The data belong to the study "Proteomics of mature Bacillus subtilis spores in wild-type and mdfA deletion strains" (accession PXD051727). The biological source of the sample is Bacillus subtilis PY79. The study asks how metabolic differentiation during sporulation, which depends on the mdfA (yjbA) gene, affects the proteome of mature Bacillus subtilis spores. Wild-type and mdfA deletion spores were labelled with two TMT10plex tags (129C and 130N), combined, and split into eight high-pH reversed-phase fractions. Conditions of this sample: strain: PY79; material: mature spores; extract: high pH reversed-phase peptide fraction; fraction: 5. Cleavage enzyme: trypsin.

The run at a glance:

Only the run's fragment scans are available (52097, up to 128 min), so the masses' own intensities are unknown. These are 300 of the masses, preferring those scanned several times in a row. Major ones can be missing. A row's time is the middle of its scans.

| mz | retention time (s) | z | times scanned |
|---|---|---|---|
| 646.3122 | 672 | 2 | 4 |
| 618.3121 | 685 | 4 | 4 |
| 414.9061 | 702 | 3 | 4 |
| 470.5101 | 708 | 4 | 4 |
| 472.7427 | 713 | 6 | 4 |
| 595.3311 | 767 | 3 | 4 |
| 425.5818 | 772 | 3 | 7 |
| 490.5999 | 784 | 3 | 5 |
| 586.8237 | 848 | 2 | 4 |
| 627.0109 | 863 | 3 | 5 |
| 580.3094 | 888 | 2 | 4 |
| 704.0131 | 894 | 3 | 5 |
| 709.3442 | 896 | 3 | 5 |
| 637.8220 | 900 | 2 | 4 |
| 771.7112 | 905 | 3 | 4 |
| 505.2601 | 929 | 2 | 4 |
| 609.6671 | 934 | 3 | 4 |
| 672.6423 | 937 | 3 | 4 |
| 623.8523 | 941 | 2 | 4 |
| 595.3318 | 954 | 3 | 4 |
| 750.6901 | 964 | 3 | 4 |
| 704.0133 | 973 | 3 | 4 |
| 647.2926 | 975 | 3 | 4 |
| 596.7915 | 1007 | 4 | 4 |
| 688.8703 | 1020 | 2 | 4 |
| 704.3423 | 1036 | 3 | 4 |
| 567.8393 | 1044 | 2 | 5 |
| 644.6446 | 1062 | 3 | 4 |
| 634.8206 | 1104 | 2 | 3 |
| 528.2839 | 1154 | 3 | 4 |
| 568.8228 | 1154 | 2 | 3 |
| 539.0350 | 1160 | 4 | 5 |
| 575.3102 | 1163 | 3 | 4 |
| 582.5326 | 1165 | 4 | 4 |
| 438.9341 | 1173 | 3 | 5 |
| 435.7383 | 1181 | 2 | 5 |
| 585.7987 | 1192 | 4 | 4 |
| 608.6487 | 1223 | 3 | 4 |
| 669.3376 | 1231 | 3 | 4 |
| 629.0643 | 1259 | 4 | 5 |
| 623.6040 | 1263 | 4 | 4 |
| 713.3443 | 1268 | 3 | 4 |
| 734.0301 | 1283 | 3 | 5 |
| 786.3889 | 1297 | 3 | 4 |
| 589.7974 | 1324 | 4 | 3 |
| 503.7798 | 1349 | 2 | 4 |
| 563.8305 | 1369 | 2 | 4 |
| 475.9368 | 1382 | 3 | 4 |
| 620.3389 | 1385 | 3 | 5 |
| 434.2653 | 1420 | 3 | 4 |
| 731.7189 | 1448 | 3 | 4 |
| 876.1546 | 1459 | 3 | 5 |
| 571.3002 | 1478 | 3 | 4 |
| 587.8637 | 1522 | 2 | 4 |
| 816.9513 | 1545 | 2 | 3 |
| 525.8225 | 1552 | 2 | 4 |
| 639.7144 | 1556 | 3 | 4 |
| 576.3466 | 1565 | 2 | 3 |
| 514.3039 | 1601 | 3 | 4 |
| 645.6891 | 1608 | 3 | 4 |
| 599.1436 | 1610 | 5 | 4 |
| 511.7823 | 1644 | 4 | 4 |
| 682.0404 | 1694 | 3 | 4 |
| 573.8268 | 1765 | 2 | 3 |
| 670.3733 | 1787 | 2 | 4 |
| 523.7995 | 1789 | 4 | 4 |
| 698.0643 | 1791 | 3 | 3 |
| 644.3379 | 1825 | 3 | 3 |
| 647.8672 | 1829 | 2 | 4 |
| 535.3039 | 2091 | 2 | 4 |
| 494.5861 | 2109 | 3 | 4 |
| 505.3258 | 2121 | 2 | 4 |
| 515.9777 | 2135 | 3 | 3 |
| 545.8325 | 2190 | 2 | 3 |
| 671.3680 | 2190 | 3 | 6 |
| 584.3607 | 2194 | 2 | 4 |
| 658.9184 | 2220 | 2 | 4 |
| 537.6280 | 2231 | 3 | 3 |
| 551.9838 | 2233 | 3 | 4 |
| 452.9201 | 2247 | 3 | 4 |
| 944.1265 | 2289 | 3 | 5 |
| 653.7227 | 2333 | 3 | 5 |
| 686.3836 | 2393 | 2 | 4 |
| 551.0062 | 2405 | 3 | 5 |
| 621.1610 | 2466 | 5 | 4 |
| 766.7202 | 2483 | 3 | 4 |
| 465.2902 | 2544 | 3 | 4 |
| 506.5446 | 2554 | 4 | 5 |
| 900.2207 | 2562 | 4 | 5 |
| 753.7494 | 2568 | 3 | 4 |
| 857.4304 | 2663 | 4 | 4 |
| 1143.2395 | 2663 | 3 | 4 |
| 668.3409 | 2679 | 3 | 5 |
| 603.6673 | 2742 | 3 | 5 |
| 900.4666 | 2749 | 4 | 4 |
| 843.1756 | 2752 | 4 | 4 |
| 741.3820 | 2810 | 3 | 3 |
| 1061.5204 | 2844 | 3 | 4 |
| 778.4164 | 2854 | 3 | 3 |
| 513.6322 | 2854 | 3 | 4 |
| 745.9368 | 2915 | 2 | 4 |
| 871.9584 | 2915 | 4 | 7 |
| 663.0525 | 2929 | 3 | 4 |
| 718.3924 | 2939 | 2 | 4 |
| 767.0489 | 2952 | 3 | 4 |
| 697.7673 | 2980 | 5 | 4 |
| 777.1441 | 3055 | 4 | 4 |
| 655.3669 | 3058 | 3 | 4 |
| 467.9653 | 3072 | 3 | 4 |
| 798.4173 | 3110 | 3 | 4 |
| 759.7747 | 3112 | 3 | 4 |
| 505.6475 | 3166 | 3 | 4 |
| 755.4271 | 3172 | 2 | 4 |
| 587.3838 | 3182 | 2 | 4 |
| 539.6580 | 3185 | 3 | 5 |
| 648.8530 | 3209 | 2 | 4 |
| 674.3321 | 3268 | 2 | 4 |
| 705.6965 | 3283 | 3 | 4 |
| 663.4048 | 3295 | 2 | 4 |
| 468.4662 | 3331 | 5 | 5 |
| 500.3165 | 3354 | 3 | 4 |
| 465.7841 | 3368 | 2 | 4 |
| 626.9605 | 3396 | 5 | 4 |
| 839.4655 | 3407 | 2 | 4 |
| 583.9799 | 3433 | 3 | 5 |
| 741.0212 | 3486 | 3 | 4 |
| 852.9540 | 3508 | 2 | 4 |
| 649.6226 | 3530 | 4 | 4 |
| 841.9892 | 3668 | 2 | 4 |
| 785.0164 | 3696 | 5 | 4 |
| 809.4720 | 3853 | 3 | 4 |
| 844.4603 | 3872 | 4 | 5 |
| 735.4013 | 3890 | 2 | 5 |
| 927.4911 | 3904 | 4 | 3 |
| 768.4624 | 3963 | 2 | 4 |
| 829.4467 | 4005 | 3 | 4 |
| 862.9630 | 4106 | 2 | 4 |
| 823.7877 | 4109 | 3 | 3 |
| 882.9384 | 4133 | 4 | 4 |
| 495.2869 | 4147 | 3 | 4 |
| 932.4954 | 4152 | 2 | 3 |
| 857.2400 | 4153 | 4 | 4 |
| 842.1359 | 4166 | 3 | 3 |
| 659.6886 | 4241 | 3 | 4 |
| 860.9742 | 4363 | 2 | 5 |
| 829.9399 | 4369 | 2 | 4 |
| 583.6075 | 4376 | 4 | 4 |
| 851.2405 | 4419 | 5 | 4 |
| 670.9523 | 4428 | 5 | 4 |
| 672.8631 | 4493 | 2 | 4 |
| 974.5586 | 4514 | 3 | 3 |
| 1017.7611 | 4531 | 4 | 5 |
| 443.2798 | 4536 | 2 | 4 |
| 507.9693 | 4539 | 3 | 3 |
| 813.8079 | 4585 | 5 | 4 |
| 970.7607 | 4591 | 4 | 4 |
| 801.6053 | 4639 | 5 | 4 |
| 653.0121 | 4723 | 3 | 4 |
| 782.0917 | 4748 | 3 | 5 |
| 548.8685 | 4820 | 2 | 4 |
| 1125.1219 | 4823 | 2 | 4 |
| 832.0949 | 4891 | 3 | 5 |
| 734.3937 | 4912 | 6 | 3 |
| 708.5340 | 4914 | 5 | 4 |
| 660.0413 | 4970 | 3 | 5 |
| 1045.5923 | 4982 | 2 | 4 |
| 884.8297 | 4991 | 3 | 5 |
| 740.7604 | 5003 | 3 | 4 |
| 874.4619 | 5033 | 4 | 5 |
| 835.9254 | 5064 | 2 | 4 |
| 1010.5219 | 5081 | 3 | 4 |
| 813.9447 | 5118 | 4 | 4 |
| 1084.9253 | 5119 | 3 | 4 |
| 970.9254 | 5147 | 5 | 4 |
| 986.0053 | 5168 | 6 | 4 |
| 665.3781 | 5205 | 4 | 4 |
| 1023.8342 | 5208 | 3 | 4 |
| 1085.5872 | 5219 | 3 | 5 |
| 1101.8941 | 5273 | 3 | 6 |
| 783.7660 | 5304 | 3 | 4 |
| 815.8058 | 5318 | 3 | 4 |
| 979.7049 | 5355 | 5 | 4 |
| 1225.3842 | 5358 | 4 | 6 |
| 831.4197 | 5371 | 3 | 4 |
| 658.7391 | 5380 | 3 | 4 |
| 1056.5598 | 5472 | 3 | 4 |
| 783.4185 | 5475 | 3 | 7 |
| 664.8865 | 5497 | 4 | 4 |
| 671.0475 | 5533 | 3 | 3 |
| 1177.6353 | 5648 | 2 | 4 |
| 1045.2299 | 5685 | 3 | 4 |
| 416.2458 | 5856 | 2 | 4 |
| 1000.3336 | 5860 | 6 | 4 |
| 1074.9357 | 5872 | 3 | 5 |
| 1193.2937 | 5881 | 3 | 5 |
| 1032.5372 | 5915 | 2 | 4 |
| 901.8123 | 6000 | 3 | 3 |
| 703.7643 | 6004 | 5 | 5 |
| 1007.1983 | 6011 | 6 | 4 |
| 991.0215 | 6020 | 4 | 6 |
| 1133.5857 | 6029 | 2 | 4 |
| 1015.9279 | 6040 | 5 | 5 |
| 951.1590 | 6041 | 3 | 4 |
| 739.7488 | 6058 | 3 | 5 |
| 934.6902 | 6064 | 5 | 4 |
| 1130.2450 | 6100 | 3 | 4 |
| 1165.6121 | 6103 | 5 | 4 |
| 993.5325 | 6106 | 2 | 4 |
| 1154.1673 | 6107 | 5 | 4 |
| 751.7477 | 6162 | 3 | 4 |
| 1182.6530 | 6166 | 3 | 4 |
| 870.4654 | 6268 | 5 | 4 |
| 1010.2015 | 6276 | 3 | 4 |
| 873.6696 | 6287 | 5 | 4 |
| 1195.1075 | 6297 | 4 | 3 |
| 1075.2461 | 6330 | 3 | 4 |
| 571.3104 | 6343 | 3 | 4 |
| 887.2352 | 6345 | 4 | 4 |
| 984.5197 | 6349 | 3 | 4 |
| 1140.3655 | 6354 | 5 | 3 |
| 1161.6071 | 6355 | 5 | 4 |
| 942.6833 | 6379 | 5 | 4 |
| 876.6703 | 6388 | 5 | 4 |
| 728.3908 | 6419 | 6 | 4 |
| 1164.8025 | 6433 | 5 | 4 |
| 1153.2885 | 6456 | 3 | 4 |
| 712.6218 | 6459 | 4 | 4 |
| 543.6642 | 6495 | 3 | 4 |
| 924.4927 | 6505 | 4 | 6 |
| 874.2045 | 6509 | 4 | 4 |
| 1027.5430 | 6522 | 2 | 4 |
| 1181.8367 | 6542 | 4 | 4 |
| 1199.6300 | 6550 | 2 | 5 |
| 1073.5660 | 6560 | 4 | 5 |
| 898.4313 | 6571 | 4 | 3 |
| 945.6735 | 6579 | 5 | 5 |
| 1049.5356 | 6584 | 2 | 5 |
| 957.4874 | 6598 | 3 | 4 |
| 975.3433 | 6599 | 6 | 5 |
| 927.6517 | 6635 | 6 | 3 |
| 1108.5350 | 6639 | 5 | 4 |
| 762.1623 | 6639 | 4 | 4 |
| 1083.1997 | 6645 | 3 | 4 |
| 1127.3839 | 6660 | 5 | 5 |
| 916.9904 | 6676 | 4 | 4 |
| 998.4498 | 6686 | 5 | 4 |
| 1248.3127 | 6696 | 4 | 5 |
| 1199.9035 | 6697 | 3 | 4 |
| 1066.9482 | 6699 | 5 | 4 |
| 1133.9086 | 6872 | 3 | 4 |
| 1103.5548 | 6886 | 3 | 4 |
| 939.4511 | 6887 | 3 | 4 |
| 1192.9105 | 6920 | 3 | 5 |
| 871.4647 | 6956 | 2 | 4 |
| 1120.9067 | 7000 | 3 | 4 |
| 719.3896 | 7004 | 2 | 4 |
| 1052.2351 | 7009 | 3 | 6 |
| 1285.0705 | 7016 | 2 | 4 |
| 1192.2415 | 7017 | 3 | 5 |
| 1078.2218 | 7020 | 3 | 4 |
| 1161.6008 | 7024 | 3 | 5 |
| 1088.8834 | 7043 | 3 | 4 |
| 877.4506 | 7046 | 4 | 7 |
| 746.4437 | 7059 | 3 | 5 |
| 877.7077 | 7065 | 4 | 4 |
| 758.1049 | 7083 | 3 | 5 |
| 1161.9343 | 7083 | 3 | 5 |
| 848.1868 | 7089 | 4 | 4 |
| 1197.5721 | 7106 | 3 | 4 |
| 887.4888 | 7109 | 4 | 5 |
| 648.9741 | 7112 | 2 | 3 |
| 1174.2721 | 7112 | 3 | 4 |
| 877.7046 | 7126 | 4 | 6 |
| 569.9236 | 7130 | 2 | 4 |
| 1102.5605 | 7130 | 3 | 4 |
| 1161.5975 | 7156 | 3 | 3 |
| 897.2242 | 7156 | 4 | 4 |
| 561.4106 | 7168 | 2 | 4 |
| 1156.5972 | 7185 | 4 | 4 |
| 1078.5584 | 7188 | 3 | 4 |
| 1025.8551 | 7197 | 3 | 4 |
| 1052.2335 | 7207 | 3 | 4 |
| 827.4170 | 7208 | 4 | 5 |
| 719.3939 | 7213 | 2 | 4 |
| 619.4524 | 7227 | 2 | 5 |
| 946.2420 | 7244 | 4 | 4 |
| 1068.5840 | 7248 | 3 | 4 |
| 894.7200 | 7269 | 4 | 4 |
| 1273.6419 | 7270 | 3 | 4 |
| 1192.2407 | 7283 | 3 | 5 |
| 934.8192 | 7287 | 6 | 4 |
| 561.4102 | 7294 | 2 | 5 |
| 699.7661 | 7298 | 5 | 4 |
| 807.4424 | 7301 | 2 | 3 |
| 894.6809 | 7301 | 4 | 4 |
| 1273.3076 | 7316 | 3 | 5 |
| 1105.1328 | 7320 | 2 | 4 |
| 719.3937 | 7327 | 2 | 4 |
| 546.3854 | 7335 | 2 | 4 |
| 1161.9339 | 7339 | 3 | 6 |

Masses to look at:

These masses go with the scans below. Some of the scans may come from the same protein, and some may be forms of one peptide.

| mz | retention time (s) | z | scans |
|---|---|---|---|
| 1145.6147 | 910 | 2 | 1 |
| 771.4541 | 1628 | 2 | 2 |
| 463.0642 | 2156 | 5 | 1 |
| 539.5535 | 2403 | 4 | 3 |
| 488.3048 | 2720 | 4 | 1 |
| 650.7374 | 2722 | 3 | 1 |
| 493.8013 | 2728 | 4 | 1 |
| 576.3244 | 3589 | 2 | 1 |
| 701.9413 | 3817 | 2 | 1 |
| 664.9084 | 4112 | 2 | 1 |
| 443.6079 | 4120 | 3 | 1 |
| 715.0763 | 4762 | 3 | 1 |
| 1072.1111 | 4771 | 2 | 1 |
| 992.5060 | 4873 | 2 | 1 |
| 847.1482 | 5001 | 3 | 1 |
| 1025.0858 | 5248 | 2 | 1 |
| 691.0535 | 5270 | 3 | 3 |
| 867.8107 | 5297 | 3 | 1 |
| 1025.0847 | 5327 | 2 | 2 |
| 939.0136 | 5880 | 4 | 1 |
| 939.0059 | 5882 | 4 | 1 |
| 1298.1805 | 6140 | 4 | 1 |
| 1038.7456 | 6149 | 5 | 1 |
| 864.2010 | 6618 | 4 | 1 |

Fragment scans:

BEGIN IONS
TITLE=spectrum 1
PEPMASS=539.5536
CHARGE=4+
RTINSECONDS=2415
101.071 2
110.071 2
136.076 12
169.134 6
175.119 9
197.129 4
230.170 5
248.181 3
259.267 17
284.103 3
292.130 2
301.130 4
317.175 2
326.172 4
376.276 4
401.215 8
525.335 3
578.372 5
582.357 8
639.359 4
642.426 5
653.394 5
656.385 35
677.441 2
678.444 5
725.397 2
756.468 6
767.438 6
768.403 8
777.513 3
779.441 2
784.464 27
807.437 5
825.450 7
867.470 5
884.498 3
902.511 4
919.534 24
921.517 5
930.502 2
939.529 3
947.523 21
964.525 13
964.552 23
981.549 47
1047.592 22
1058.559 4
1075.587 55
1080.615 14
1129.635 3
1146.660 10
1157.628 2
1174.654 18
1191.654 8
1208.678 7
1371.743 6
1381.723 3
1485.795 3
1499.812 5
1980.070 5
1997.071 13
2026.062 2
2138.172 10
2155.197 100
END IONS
Plausible peptides:
1) (tmt)-RVGGANYQVPVEVRPER: very high
Fragment assignments: 101.071 (imm Q), 136.076 (imm Y), 169.134 (internal VP-CO), 175.119 (y1), 197.129 (internal VP), 230.170 (intact tag), 292.130 (internal YQ), 326.172 (internal PVE), 401.215 (y3), 525.335 (b3-NH3), 582.357 (b4-NH3), 639.359 (y5-NH3), 653.394 (b5-NH3), 656.385 (y5), 756.468 (a6), 767.438 (b6-NH3), 768.403 (y6-NH3), 784.464 (b6), 867.470 (y7-NH3), 884.498 (y7), 919.534 (a7), 930.502 (b7-NH3), 947.523 (b7), 964.525 (y8-NH3), 981.549 (y8), 1047.592 (a8), 1058.559 (b8-NH3), 1075.587 (b8), 1080.615 (y9), 1146.660 (a9), 1157.628 (b9-NH3), 1174.654 (b9), 1191.654 (y10-NH3), 1208.678 (y10), 1371.743 (y11), 1485.795 (y12), 1499.812 (b12), 2155.197 (parent)

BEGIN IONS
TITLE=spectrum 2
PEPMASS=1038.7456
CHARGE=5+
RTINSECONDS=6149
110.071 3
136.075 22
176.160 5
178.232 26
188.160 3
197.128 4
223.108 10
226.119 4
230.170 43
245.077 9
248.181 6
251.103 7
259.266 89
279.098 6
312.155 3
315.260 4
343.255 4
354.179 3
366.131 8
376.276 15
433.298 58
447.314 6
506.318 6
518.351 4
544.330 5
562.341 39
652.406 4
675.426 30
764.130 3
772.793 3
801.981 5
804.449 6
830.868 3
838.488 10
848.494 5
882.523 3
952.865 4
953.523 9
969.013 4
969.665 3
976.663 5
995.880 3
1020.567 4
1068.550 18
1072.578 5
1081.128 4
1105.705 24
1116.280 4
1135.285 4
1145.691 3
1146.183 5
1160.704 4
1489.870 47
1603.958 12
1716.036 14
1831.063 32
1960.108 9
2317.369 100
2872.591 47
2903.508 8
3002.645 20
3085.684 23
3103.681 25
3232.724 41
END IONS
Plausible peptides:
1) (tmt)-LYLK(tmt)EPTADLLDEK(tmt)PQQSDETELGISYDEIDDYLEGK(tmt): very high
Fragment assignments: 136.075 (imm Y), 223.108 (internal SY-CO), 226.119 (internal PQ), 230.170 (intact tag), 245.077 (internal DE), 251.103 (internal SY), 279.098 (internal YD), 315.260 (a1), 343.255 (b1), 354.179 (internal PQQ), 366.131 (internal SYD), 376.276 (y1), 433.298 (y2), 506.318 (b2), 544.330 (y3-H2O), 562.341 (y3), 652.406 (b7++), 675.426 (y4), 801.981 (b10++), 838.488 (y5), 953.523 (y6), 976.663 (b4), 1068.550 (y7), 1105.705 (b5), 1489.870 (b9), 1716.036 (b11), 1831.063 (b12), 1960.108 (b13), 2317.369 (b14), 2872.591 (b19), 3085.684 (b21-NH3)

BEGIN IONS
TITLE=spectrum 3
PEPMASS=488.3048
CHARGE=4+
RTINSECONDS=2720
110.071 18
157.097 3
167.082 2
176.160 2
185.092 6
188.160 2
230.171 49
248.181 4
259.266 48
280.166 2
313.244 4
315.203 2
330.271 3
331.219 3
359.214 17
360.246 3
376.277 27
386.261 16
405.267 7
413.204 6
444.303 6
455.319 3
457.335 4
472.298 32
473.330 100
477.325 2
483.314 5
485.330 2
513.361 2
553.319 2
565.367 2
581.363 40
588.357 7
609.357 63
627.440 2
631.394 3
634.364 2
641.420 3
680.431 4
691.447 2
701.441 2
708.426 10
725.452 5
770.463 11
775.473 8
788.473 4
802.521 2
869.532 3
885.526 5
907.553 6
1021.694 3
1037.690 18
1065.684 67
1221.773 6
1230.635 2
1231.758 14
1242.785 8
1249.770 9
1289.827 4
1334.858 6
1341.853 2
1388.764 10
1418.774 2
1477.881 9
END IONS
Plausible peptides:
1) (tmt)-ELHVK(tmt)PSIDPK(tmt): very high
Fragment assignments: 110.071 (imm H), 157.097 (internal PS-CO), 167.082 (internal PS-H2O), 185.092 (internal PS), 230.171 (intact tag), 331.219 (a1), 359.214 (b1), 376.277 (y1), 413.204 (internal PSID), 444.303 (a2), 455.319 (y2-H2O), 457.335 (internal VK(tmt)), 472.298 (b2), 473.330 (y2), 581.363 (a3), 588.357 (y3), 609.357 (b3), 641.420 (internal VK(tmt)PS), 680.431 (a4), 691.447 (internal HVK(tmt)P), 701.441 (y4), 708.426 (b4), 770.463 (y5-H2O), 788.473 (y5), 885.526 (y6), 1037.690 (a5), 1065.684 (b5), 1221.773 (a7), 1231.758 (b7-H2O), 1242.785 (y7), 1249.770 (b7), 1341.853 (y8), 1477.881 (b9)

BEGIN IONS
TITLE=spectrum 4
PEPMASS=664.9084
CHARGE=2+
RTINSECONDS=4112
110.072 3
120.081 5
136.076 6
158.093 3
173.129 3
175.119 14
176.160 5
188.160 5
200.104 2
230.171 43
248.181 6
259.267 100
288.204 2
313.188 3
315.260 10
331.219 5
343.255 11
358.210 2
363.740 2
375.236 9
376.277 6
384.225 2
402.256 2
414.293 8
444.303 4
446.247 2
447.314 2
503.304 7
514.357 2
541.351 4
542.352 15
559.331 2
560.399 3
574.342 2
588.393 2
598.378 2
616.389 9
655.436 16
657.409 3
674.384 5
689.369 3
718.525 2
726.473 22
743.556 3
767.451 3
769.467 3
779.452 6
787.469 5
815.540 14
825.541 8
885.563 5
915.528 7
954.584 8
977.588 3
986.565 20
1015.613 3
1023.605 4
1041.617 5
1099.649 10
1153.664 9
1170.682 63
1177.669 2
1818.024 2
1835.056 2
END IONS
Plausible peptides:
1) (tmt)-LAQLAVESIR: very high
Fragment assignments: 158.093 (y1-NH3), 175.119 (y1), 230.171 (intact tag), 288.204 (y2), 313.188 (internal AQL), 315.260 (a1), 343.255 (b1), 358.210 (y3-NH3), 375.236 (y3), 384.225 (internal AQLA), 414.293 (b2), 514.357 (a3), 542.352 (b3), 655.436 (b4), 674.384 (y6), 726.473 (b5), 787.469 (y7), 825.541 (b6), 915.528 (y8), 954.584 (b7), 986.565 (y9), 1023.605 (b8-H2O), 1041.617 (b8)

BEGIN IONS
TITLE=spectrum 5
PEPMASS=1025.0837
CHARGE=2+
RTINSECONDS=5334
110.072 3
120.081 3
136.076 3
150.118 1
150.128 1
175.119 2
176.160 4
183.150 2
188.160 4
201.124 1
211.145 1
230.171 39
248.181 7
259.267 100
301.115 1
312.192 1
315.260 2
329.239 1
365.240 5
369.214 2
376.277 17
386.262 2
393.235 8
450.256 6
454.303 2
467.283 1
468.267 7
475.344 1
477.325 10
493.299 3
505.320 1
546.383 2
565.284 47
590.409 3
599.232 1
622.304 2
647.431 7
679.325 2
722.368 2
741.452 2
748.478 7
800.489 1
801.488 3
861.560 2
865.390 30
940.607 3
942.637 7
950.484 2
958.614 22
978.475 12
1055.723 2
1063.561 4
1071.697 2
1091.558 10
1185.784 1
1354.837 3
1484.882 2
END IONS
Plausible peptides:
1) (tmt)-YGDGGADLLPLTGLTK(tmt): very high
Fragment assignments: 136.076 (imm Y), 183.150 (internal LP-CO), 211.145 (internal LP), 230.171 (intact tag), 301.115 (internal DGGA), 312.192 (internal PLT), 365.240 (a1), 369.214 (internal PLTG), 376.277 (y1), 393.235 (b1), 450.256 (b2), 477.325 (y2), 565.284 (b3), 590.409 (y3), 622.304 (b4), 647.431 (y4), 679.325 (b5), 748.478 (y5), 861.560 (y6), 865.390 (b7), 940.607 (y7-H2O), 950.484 (a8), 958.614 (y7), 978.475 (b8), 1063.561 (a9), 1071.697 (y8), 1091.558 (b9), 1484.882 (y13)

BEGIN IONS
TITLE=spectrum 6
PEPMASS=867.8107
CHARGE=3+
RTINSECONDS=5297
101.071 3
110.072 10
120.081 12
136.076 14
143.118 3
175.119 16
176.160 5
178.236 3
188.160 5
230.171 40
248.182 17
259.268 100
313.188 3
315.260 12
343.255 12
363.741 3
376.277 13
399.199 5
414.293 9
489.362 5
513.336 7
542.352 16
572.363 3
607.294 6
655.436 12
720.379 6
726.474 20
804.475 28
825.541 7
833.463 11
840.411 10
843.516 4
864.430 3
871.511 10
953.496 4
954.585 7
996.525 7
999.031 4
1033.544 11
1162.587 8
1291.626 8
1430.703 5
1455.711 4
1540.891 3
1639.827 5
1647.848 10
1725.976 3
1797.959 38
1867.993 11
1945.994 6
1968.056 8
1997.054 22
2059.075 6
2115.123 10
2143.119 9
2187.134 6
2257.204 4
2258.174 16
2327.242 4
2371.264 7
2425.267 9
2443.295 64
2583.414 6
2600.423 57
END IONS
Compared with scan 4, the neutral mass is about 1272.61 Da heavier. Recurring here: that scan's b1, b2, b3, b4, b5, b6, b7 and y1. Shifted by that mass: that scan's y3 to 1647.848 (y15 here).
Plausible peptides:
1) (tmt)-LAQLAVESIREEGGDAQFIAVR: very high
Fragment assignments: 101.071 (imm Q), 120.081 (imm F), 175.119 (y1), 230.171 (intact tag), 313.188 (internal AQL), 315.260 (a1), 343.255 (b1), 414.293 (b2), 542.352 (b3), 655.436 (b4), 726.474 (b5), 804.475 (y7), 825.541 (b6), 833.463 (b14-NH3++), 954.585 (b7), 999.031 (b17++), 1033.544 (y10), 1162.587 (y11), 1291.626 (y12), 1430.703 (y13-NH3), 1647.848 (y15), 1797.959 (b15), 1997.054 (b17), 2257.204 (b19)

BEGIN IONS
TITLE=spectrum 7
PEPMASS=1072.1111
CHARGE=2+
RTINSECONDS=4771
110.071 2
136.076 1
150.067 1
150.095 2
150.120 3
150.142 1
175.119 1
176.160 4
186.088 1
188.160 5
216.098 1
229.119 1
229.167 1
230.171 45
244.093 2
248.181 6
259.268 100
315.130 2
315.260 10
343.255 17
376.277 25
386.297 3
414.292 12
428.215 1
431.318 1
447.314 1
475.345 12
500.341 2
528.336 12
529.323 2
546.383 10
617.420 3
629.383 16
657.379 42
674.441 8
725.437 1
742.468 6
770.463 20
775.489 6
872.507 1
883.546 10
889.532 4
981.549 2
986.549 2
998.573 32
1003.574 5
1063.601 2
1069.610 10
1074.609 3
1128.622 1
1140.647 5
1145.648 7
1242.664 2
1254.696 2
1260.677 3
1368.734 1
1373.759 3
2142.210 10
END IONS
Plausible peptides:
1) (tmt)-LANEILDAANNTGAAVK(tmt): very high
Fragment assignments: 186.088 (internal AN), 216.098 (internal NT), 229.119 (internal LD), 230.171 (intact tag), 244.093 (internal NE), 315.130 (internal ANE), 315.260 (a1), 343.255 (b1), 376.277 (y1), 386.297 (a2), 414.292 (b2), 428.215 (internal ANEI), 475.345 (y2), 500.341 (a3), 528.336 (b3), 546.383 (y3), 617.420 (y4), 629.383 (a4), 657.379 (b4), 674.441 (y5), 742.468 (a5), 770.463 (b5), 775.489 (y6), 872.507 (y7-NH3), 883.546 (b6), 889.532 (y7), 981.549 (b7-NH3), 986.549 (y8-NH3), 998.573 (b7), 1003.574 (y8), 1063.601 (parent-NH3++), 1069.610 (b8), 1074.609 (y9), 1128.622 (y10-NH3), 1140.647 (b9), 1145.648 (y10), 1242.664 (y11-H2O), 1254.696 (b10), 1260.677 (y11), 1368.734 (b11), 1373.759 (y12)

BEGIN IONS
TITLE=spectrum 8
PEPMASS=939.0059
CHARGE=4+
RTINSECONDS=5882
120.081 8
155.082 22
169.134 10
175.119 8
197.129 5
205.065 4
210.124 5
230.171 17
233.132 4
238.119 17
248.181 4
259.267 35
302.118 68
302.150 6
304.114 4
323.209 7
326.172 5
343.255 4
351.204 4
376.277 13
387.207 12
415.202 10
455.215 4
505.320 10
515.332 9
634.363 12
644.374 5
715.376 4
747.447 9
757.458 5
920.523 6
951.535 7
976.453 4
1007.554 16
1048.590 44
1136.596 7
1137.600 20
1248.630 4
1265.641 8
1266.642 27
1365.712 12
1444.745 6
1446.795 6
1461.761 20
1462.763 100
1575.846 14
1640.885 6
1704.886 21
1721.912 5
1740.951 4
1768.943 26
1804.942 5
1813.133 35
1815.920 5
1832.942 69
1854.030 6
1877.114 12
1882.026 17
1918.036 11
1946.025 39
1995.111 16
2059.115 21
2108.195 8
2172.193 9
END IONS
Plausible peptides:
1) (tmt)-YHGQM(ox)NIK(tmt)EEQIILFESGIPGFLEEK(tmt): very high
Fragment assignments: 120.081 (imm F), 230.171 (intact tag), 302.150 (internal PGF), 376.277 (y1), 505.320 (y2), 634.363 (y3), 715.376 (b4), 747.447 (y4), 951.535 (y6), 976.453 (b6), 1048.590 (y7), 1446.795 (b8), 1575.846 (b9), 1640.885 (b10-CH4SO), 1704.886 (b10), 1768.943 (b11-CH4SO), 1804.942 (a11), 1815.920 (b11-NH3), 1832.942 (b11), 1882.026 (b12-CH4SO), 1918.036 (a12), 1946.025 (b12), 1995.111 (b13-CH4SO), 2059.115 (b13), 2108.195 (b14-CH4SO), 2172.193 (b14)

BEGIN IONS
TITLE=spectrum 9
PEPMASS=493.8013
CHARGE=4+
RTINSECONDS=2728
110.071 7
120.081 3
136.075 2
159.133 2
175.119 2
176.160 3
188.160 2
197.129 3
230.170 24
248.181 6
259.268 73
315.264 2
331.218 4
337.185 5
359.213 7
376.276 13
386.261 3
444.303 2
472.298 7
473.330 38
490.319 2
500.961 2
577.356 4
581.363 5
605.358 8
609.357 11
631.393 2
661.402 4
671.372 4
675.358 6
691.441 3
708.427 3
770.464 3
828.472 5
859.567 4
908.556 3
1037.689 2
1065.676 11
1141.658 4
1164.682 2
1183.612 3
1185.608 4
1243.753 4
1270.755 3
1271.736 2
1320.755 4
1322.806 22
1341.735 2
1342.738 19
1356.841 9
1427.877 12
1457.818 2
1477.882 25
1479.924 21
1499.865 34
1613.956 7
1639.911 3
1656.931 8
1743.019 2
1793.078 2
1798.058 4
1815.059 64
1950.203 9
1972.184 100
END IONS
Against scan 3, this peptide measures about 21.99 Da heavier. Recurring here: that scan's b1, b2, b3, b4, b5, y1 and y2. Shifted by that mass: scan 3's b9 to 1499.865.
Plausible peptides:
1) (tmt)-ELHVK(tmt)PSIDPK(tmt) + a sodium ion in place of a proton (+21.982 Da) (site open): high
Fragment assignments: 110.071 (imm H), 230.170 (intact tag), 331.218 (a1), 359.213 (b1), 376.276 (y1), 444.303 (a2), 472.298 (b2), 473.330 (y2), 581.363 (a3), 609.357 (b3), 708.427 (b4), 1037.689 (a5), 1065.676 (b5), 1499.865 (b9), 1972.184 (parent)

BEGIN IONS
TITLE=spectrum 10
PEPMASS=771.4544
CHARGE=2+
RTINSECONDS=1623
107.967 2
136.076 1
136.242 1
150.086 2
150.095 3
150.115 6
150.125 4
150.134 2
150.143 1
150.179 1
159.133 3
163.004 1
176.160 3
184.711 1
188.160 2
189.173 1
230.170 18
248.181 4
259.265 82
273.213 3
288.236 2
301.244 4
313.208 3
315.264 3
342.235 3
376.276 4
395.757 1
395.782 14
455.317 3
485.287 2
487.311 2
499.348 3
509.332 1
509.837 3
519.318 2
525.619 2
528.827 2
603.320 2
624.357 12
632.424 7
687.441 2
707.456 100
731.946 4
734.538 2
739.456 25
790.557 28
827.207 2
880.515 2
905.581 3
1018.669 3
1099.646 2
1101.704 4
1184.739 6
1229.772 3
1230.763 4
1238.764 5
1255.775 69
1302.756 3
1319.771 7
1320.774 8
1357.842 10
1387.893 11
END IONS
Plausible peptides:
1) (tmt)-M(ox)M(ox)IDGK(tmt)K(tmt): high
Fragment assignments: 230.170 (intact tag), 376.276 (y1), 509.837 (y5++), 739.456 (parent-CH4SO++), 790.557 (y3), 905.581 (y4), 1018.669 (y5), 1101.704 (y6-CH4SO)

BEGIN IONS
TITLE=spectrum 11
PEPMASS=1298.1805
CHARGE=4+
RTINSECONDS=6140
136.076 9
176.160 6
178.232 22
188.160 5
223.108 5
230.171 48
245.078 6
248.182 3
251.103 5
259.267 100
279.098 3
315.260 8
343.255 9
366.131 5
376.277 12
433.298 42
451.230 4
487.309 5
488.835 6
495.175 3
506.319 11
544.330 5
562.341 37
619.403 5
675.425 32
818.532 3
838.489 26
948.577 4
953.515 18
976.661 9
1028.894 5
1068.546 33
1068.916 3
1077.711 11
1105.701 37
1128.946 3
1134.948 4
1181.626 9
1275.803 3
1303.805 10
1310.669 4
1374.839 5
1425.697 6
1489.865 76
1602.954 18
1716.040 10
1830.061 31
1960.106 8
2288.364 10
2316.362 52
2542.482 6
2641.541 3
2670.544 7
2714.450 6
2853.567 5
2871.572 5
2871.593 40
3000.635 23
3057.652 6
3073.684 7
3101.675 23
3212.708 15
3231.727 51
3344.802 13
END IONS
Same neutral mass as scan 2, at another charge and at about the same time. Shared peaks include that scan's b13, y1, y2, y3, y4, y5, y6 and y7.
Plausible peptides:
1) (tmt)-LYLK(tmt)EPTADLLDEK(tmt)PQQSDETELGISYDEIDDYLEGK(tmt): very high
Fragment assignments: 136.076 (imm Y), 223.108 (internal SY-CO), 230.171 (intact tag), 245.078 (internal DE), 251.103 (internal SY), 279.098 (internal YD), 315.260 (a1), 343.255 (b1), 366.131 (internal SYD), 376.277 (y1), 433.298 (y2), 487.309 (internal K(tmt)E), 488.835 (b4++), 495.175 (internal SYDE), 506.319 (b2), 544.330 (y3-H2O), 562.341 (y3), 619.403 (b3), 675.425 (y4), 838.489 (y5), 953.515 (y6), 976.661 (b4), 1068.546 (y7), 1077.711 (a5), 1105.701 (b5), 1181.626 (y8), 1275.803 (a7), 1303.805 (b7), 1310.669 (y9), 1374.839 (b8), 1425.697 (y10), 1489.865 (b9), 1602.954 (b10), 1716.040 (b11), 1960.106 (b13), 2542.482 (b16), 2670.544 (b17), 3231.727 (b22), 3344.802 (b23)

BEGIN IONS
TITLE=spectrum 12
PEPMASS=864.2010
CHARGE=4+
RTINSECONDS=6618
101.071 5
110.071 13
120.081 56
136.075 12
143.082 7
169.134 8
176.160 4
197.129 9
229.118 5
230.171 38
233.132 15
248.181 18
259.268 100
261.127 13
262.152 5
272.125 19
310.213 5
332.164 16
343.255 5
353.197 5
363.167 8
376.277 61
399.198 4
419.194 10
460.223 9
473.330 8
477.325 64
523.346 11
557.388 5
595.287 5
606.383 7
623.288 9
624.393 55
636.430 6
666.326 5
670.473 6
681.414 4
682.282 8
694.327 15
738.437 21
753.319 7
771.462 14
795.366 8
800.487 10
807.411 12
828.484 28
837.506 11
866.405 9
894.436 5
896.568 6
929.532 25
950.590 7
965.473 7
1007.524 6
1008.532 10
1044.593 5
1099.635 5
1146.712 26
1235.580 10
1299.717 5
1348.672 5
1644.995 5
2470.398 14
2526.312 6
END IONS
Plausible peptides:
1) M(ox)IAQYAIGGQEGLLVLGTDHAAEAVTGFFTK(tmt): very high
Fragment assignments: 101.071 (imm Q), 110.071 (imm H), 120.081 (imm F), 136.075 (imm Y), 143.082 (internal AA), 197.129 (b2-CH4SO), 230.171 (intact tag), 233.132 (a2), 261.127 (b2), 272.125 (internal AAE), 332.164 (b3), 363.167 (internal AQY), 376.277 (y1), 460.223 (b4), 477.325 (y2), 606.383 (y3-H2O), 623.288 (b5), 624.393 (y3), 666.326 (a6), 694.327 (b6), 771.462 (y4), 807.411 (b7), 828.484 (y5), 929.532 (y6), 1099.635 (y8), 1235.580 (b12), 1299.717 (y10), 1348.672 (b13)

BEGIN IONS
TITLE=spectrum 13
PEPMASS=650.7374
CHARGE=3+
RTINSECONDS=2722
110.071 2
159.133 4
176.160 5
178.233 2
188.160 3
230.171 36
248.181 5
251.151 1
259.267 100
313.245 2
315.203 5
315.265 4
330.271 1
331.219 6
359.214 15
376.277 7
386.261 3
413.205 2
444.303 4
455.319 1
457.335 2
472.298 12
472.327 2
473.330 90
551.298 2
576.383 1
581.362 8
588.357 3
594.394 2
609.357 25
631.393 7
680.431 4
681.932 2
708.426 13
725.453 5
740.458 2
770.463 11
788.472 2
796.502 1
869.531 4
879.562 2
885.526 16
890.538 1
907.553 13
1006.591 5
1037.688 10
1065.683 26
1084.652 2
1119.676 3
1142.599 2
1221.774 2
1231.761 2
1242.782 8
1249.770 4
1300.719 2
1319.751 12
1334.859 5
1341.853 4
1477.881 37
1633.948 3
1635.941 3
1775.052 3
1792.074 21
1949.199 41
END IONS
Same neutral mass as scan 3, in a different charge state and at about the same time. Recurring here: scan 3's b9, y1, y2, y3, y5, y6, y7 and y8.
Plausible peptides:
1) (tmt)-ELHVK(tmt)PSIDPK(tmt): very high
Fragment assignments: 110.071 (imm H), 230.171 (intact tag), 251.151 (internal LH), 331.219 (a1), 359.214 (b1), 376.277 (y1), 413.205 (internal PSID), 444.303 (a2), 455.319 (y2-H2O), 457.335 (internal VK(tmt)), 472.298 (b2), 473.330 (y2), 581.362 (a3), 588.357 (y3), 594.394 (internal HVK(tmt)), 609.357 (b3), 680.431 (a4), 681.932 (b8++), 708.426 (b4), 770.463 (y5-H2O), 788.472 (y5), 796.502 (y10++), 885.526 (y6), 1037.688 (a5), 1065.683 (b5), 1221.774 (a7), 1231.761 (b7-H2O), 1242.782 (y7), 1249.770 (b7), 1341.853 (y8), 1477.881 (b9)

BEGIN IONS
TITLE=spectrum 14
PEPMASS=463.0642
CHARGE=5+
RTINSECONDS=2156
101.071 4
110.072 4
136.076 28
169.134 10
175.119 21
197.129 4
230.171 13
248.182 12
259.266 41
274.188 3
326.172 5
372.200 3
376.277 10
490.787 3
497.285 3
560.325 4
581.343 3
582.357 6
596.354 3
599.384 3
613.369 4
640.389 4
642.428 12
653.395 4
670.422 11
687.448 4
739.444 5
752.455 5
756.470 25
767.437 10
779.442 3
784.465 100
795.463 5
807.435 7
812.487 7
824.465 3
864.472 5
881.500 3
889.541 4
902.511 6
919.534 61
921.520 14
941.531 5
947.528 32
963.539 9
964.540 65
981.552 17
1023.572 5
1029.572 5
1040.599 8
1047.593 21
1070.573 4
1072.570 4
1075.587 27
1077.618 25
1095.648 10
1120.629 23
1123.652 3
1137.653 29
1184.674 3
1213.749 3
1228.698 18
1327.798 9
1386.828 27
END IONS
Against scan 1, this peptide measures about 156.10 Da heavier. The peaks in common include scan 1's b6, b7, b8 and y1. Moved by the same mass: scan 1's y5 to 812.487 (y6 here), y7 to 1040.599 (y8 here), y8 to 1137.653 (y9 here).
Plausible peptides:
1) (tmt)-RVGGANYQVPVEVRPERR: very high
Fragment assignments: 101.071 (imm Q), 136.076 (imm Y), 175.119 (y1), 230.171 (intact tag), 326.172 (internal PVE), 560.325 (y9-H2O++), 581.343 (internal PVEVR), 582.357 (b4-NH3), 599.384 (b4), 642.428 (a5), 653.395 (b5-NH3), 670.422 (b5), 756.470 (a6), 767.437 (b6-NH3), 784.465 (b6), 795.463 (y6-NH3), 812.487 (y6), 919.534 (a7), 941.531 (y7), 947.528 (b7), 1023.572 (y8-NH3), 1040.599 (y8), 1047.593 (a8), 1075.587 (b8), 1120.629 (y9-NH3), 1137.653 (y9)

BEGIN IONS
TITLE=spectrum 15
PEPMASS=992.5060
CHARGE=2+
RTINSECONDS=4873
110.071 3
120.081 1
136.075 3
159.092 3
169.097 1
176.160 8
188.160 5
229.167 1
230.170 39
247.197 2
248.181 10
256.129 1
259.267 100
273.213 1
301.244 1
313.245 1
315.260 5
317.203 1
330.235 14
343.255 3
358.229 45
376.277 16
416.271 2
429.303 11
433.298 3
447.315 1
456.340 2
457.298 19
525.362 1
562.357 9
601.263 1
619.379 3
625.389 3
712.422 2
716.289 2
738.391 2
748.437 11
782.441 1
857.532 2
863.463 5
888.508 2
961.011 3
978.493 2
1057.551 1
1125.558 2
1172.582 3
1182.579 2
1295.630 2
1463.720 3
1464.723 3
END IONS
Plausible peptides:
1) (tmt)-QVPASM(ox)FDDWWK(tmt): very high
Fragment assignments: 120.081 (imm F), 159.092 (imm W), 230.170 (intact tag), 256.129 (internal PAS), 330.235 (a1), 358.229 (b1), 376.277 (y1), 429.303 (a2), 457.298 (b2), 562.357 (y2), 625.389 (b4), 712.422 (b5), 748.437 (y3), 863.463 (y4), 978.493 (y5), 1057.551 (b8-CH4SO), 1125.558 (y6), 1172.582 (b9-CH4SO), 1295.630 (y8-CH4SO), 1463.720 (y10-CH4SO), 1464.723 (y10-CH4SO M+1)

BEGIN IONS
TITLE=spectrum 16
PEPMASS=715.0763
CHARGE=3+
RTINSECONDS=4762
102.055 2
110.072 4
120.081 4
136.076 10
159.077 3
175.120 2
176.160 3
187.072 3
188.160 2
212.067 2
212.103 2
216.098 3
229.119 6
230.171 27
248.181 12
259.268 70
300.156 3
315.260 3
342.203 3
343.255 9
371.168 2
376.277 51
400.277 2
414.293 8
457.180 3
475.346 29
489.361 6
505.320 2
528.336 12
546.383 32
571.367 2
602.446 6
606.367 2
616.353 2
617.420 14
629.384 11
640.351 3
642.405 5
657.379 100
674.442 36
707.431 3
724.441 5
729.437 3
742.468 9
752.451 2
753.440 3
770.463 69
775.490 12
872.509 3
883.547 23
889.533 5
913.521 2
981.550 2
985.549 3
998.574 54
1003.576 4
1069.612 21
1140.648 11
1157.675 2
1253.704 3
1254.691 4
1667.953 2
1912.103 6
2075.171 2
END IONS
Same neutral mass as scan 7, at another charge and at about the same time. Shared peaks include that scan's y1, y2, y3, y4, y5, y6, y7 and y8.
Plausible peptides:
1) (tmt)-LANEILDAANNTGAAVK(tmt): very high
Fragment assignments: 102.055 (imm E), 159.077 (internal TG), 187.072 (internal DA), 216.098 (internal NT), 229.119 (internal LD), 230.171 (intact tag), 300.156 (internal LDA), 315.260 (a1), 342.203 (internal ILD), 343.255 (b1), 371.168 (internal AANN), 376.277 (y1), 414.293 (b2), 475.346 (y2), 528.336 (b3), 546.383 (y3), 617.420 (y4), 629.384 (a4), 640.351 (b4-NH3), 657.379 (b4), 674.442 (y5), 742.468 (a5), 752.451 (b5-H2O), 753.440 (b5-NH3), 770.463 (b5), 775.490 (y6), 872.509 (y7-NH3), 883.547 (b6), 889.533 (y7), 981.550 (b7-NH3), 998.574 (b7), 1003.576 (y8), 1069.612 (b8), 1140.648 (b9), 1254.691 (b10)

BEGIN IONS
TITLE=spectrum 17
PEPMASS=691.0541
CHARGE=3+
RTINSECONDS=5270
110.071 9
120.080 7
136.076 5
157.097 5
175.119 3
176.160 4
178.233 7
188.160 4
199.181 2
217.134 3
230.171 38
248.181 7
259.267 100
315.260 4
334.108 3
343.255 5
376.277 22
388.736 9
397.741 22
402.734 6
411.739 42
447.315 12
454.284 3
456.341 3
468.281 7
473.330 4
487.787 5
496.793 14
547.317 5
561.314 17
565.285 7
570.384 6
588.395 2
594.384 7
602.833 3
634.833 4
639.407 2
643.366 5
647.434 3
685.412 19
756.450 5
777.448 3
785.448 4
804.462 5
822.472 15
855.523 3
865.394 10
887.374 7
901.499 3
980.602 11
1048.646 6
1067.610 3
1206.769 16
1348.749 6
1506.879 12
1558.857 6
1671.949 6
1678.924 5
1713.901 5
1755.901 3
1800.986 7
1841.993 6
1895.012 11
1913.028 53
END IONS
Plausible peptides: not identified

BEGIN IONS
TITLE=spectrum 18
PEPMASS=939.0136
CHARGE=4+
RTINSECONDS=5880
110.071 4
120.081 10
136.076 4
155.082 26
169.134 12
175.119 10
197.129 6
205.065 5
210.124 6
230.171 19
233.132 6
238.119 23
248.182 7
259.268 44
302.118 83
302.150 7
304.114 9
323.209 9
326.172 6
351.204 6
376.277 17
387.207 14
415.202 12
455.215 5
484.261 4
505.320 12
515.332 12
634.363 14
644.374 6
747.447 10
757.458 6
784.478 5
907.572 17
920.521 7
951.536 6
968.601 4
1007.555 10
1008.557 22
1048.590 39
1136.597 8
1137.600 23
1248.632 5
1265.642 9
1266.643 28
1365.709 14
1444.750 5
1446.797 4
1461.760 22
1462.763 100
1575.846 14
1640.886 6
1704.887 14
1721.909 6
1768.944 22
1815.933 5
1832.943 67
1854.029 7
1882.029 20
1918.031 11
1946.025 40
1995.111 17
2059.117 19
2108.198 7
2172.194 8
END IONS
The same precursor as scan 8 and at about the same time. Shared peaks include scan 8's b13, b14, y1, y2, y3, y4, y6 and y7.
Plausible peptides:
1) (tmt)-YHGQM(ox)NIK(tmt)EEQIILFESGIPGFLEEK(tmt): very high
Fragment assignments: 110.071 (imm H), 120.081 (imm F), 136.076 (imm Y), 230.171 (intact tag), 302.150 (internal PGF), 376.277 (y1), 505.320 (y2), 634.363 (y3), 747.447 (y4), 951.536 (y6), 1048.590 (y7), 1446.797 (b8), 1575.846 (b9), 1640.886 (b10-CH4SO), 1704.887 (b10), 1768.944 (b11-CH4SO), 1832.943 (b11), 1882.029 (b12-CH4SO), 1918.031 (a12), 1946.025 (b12), 1995.111 (b13-CH4SO), 2059.117 (b13), 2108.198 (b14-CH4SO), 2172.194 (b14)

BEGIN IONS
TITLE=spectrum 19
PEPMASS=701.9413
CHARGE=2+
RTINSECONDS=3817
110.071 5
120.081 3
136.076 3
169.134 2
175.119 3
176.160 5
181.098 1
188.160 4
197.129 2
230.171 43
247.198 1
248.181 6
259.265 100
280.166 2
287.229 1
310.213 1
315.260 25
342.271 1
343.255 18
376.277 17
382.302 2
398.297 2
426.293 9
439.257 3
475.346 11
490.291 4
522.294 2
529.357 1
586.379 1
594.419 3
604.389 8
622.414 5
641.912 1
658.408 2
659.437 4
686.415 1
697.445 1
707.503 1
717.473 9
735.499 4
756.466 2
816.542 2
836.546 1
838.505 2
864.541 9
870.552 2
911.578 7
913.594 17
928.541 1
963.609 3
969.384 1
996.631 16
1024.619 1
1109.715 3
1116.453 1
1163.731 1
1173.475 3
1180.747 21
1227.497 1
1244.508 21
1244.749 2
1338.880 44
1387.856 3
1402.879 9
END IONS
Plausible peptides:
1) (tmt)-IM(ox)PVLEVK(tmt): very high
Fragment assignments: 230.171 (intact tag), 310.213 (internal PVL), 315.260 (a1), 343.255 (b1), 376.277 (y1), 426.293 (b2-CH4SO), 439.257 (internal PVLE), 475.346 (y2), 490.291 (b2), 586.379 (y3-H2O), 604.389 (y3), 622.414 (b4-CH4SO), 686.415 (b4), 717.473 (y4), 735.499 (b5-CH4SO), 816.542 (y5), 864.541 (b6-CH4SO), 913.594 (y6), 928.541 (b6), 963.609 (b7-CH4SO), 996.631 (y7-CH4SO), 1402.879 (parent)

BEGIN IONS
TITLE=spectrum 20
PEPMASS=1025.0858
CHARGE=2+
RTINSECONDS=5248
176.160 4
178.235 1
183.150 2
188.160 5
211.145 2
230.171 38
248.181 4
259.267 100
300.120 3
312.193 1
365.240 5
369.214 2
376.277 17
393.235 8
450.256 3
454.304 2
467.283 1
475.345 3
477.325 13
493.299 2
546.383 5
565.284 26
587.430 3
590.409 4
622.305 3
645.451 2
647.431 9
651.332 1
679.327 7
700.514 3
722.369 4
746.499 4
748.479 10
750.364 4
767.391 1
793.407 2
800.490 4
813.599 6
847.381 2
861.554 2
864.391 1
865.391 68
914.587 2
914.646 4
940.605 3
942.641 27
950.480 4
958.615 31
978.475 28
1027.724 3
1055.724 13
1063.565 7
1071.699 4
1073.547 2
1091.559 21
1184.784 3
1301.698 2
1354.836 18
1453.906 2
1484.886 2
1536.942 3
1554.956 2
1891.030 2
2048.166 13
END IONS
The same precursor as scan 5. Recurring here: scan 5's y1, y2, y3, y4, y5, y7, y8 and y13.
Plausible peptides:
1) (tmt)-YGDGGADLLPLTGLTK(tmt): very high
Fragment assignments: 183.150 (internal LP-CO), 211.145 (internal LP), 230.171 (intact tag), 312.193 (internal PLT), 365.240 (a1), 369.214 (internal PLTG), 376.277 (y1), 393.235 (b1), 450.256 (b2), 477.325 (y2), 565.284 (b3), 590.409 (y3), 622.305 (b4), 647.431 (y4), 651.332 (a5), 679.327 (b5), 722.369 (a6), 748.479 (y5), 750.364 (b6), 847.381 (b7-H2O), 865.391 (b7), 940.605 (y7-H2O), 950.480 (a8), 958.615 (y7), 978.475 (b8), 1063.565 (a9), 1071.699 (y8), 1073.547 (b9-H2O), 1091.559 (b9), 1184.784 (y9), 1301.698 (b11), 1484.886 (y13)

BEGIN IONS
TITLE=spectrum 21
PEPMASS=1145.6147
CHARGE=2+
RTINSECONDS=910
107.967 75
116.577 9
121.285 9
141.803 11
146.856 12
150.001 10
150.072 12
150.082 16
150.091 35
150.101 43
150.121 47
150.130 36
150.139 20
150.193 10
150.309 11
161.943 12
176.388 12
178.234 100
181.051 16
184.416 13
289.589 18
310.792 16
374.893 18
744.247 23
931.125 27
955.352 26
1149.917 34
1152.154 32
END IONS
Plausible peptides: unidentified

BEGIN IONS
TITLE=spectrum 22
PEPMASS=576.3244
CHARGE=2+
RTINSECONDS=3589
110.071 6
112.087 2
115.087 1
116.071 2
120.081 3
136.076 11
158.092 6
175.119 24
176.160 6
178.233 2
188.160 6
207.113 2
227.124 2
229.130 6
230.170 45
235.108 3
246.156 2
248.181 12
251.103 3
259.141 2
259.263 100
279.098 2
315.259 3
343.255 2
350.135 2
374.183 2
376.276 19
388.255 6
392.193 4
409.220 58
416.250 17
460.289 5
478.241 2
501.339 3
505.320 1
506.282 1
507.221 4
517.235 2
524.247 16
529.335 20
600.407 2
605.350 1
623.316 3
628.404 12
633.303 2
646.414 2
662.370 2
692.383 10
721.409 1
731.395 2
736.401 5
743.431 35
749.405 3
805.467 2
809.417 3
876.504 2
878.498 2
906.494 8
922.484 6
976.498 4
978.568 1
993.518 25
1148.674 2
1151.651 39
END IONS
Plausible peptides:
1) (tmt)-WLVN(deam)YAR: very high
Fragment assignments: 112.087 (imm R-NH3), 136.076 (imm Y), 158.092 (y1-NH3), 175.119 (y1), 207.113 (internal YA-CO), 229.130 (y2-NH3), 230.170 (intact tag), 235.108 (internal YA), 246.156 (y2), 251.103 (internal N(deam)Y-CO), 279.098 (internal N(deam)Y), 350.135 (internal N(deam)YA), 388.255 (a1), 392.193 (y3-NH3), 409.220 (y3), 416.250 (b1), 501.339 (a2), 507.221 (y4-NH3), 524.247 (y4), 529.335 (b2), 600.407 (a3), 623.316 (y5), 628.404 (b3), 736.401 (y6), 743.431 (b4), 878.498 (a5), 906.494 (b5), 1151.651 (parent)

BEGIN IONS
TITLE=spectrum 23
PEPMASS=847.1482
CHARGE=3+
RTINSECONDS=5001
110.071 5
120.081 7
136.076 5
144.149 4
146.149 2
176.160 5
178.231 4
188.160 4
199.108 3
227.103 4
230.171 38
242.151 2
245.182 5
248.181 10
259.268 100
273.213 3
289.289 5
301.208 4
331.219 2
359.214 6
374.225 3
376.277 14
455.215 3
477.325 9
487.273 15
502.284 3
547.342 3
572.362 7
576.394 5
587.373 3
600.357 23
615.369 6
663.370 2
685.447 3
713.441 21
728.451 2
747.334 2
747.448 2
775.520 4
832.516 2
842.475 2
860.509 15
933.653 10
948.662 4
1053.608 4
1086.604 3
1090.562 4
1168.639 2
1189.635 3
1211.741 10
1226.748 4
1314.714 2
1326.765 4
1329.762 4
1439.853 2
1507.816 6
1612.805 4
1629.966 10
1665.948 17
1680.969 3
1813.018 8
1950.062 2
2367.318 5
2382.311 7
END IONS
Plausible peptides: unassigned

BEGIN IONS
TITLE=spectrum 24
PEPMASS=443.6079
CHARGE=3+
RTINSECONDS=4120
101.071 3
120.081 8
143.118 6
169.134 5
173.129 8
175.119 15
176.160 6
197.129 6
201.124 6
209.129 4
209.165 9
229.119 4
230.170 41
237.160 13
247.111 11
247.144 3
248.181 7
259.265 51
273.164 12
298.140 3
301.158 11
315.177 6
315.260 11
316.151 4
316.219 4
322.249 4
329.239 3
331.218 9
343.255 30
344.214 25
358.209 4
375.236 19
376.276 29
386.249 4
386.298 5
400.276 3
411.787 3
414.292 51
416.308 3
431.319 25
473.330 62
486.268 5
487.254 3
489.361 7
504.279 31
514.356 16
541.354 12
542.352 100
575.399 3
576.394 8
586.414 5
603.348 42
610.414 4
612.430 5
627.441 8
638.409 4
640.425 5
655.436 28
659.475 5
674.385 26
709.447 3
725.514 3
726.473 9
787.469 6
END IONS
The same neutral mass as scan 4, in a different charge state and at about the same time. Recurring here: scan 4's b2, b3, b4, b5, y1, y3, y6 and y7.
Plausible peptides:
1) (tmt)-LAQLAVESIR: very high
Fragment assignments: 101.071 (imm Q), 173.129 (internal SI-CO), 175.119 (y1), 201.124 (internal SI), 229.119 (internal VE), 230.170 (intact tag), 298.140 (internal VES-H2O), 315.260 (a1), 316.151 (internal VES), 343.255 (b1), 358.209 (y3-NH3), 375.236 (y3), 386.298 (a2), 414.292 (b2), 486.268 (y4-H2O), 487.254 (y4-NH3), 504.279 (y4), 514.356 (a3), 542.352 (b3), 603.348 (y5), 627.441 (a4), 638.409 (b4-NH3), 655.436 (b4), 674.385 (y6), 709.447 (b5-NH3), 726.473 (b5), 787.469 (y7)

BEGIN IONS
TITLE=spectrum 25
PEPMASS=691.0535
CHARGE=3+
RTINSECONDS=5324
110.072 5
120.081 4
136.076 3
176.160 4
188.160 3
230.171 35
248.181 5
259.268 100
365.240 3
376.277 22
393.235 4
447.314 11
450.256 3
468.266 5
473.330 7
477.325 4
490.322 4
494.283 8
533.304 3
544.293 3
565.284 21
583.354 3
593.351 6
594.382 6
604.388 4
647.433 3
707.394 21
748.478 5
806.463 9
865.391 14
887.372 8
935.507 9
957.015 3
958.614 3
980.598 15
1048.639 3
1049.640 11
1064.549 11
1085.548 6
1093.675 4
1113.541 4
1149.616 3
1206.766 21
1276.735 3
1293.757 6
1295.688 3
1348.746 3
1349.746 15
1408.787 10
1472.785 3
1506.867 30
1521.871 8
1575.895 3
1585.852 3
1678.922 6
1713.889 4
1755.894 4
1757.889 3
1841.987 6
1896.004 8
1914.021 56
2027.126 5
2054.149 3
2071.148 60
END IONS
Plausible peptides: no confident match

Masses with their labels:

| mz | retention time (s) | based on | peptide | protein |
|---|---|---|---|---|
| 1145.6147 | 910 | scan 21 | unknown | - |
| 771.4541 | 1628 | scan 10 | (tmt)-M(ox)M(ox)IDGK(tmt)K(tmt) | rpsG |
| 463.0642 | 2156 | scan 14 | (tmt)-RVGGANYQVPVEVRPERR | rpsG |
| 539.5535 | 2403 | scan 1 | (tmt)-RVGGANYQVPVEVRPER | rpsG |
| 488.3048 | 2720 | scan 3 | (tmt)-ELHVK(tmt)PSIDPK(tmt) | nadE |
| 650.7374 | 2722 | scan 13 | (tmt)-ELHVK(tmt)PSIDPK(tmt) | nadE |
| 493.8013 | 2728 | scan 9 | (tmt)-ELHVK(tmt)PSIDPK(tmt) + a sodium ion in place of a proton (+21.982 Da) (site open) | nadE |
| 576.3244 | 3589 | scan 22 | (tmt)-WLVN(deam)YAR | rpsG |
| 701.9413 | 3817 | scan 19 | (tmt)-IM(ox)PVLEVK(tmt) | rpsG |
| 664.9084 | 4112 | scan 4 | (tmt)-LAQLAVESIR | nadE |
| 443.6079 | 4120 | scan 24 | (tmt)-LAQLAVESIR | nadE |
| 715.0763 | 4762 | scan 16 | (tmt)-LANEILDAANNTGAAVK(tmt) | rpsG |
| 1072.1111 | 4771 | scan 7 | (tmt)-LANEILDAANNTGAAVK(tmt) | rpsG |
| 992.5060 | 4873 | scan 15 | (tmt)-QVPASM(ox)FDDWWK(tmt) | nadE |
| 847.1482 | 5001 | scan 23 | unknown | - |
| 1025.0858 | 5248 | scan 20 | (tmt)-YGDGGADLLPLTGLTK(tmt) | nadE |
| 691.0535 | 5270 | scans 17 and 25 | unknown | - |
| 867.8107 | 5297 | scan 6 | (tmt)-LAQLAVESIREEGGDAQFIAVR | nadE |
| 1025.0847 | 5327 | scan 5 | (tmt)-YGDGGADLLPLTGLTK(tmt) | nadE |
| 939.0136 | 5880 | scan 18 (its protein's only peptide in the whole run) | (tmt)-YHGQM(ox)NIK(tmt)EEQIILFESGIPGFLEEK(tmt) | fliW (rests on one peptide) |
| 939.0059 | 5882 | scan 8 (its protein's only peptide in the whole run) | (tmt)-YHGQM(ox)NIK(tmt)EEQIILFESGIPGFLEEK(tmt) | fliW (rests on one peptide) |
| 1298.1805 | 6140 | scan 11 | (tmt)-LYLK(tmt)EPTADLLDEK(tmt)PQQSDETELGISYDEIDDYLEGK(tmt) | nadE |
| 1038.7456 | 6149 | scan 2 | (tmt)-LYLK(tmt)EPTADLLDEK(tmt)PQQSDETELGISYDEIDDYLEGK(tmt) | nadE |
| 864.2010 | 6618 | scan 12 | M(ox)IAQYAIGGQEGLLVLGTDHAAEAVTGFFTK(tmt) | nadE |

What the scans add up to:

- Scans 1, 7, 10, 14, 16, 19 and 22: 6 peptides of Small ribosomal subunit protein uS7 (rpsG, P21469). These scans cover residues 30-36, 69-76, 79-96, 103-109 and 120-136 of its 156 residues.
- Scans 2, 3, 4, 5, 6, 9, 11, 12, 13, 15, 20 and 24: 7 peptides of NH(3)-dependent NAD(+) synthetase (nadE, P08164). These scans cover residues 10-20, 58-79, 141-187, 203-239 and 261-272 of its 272 residues.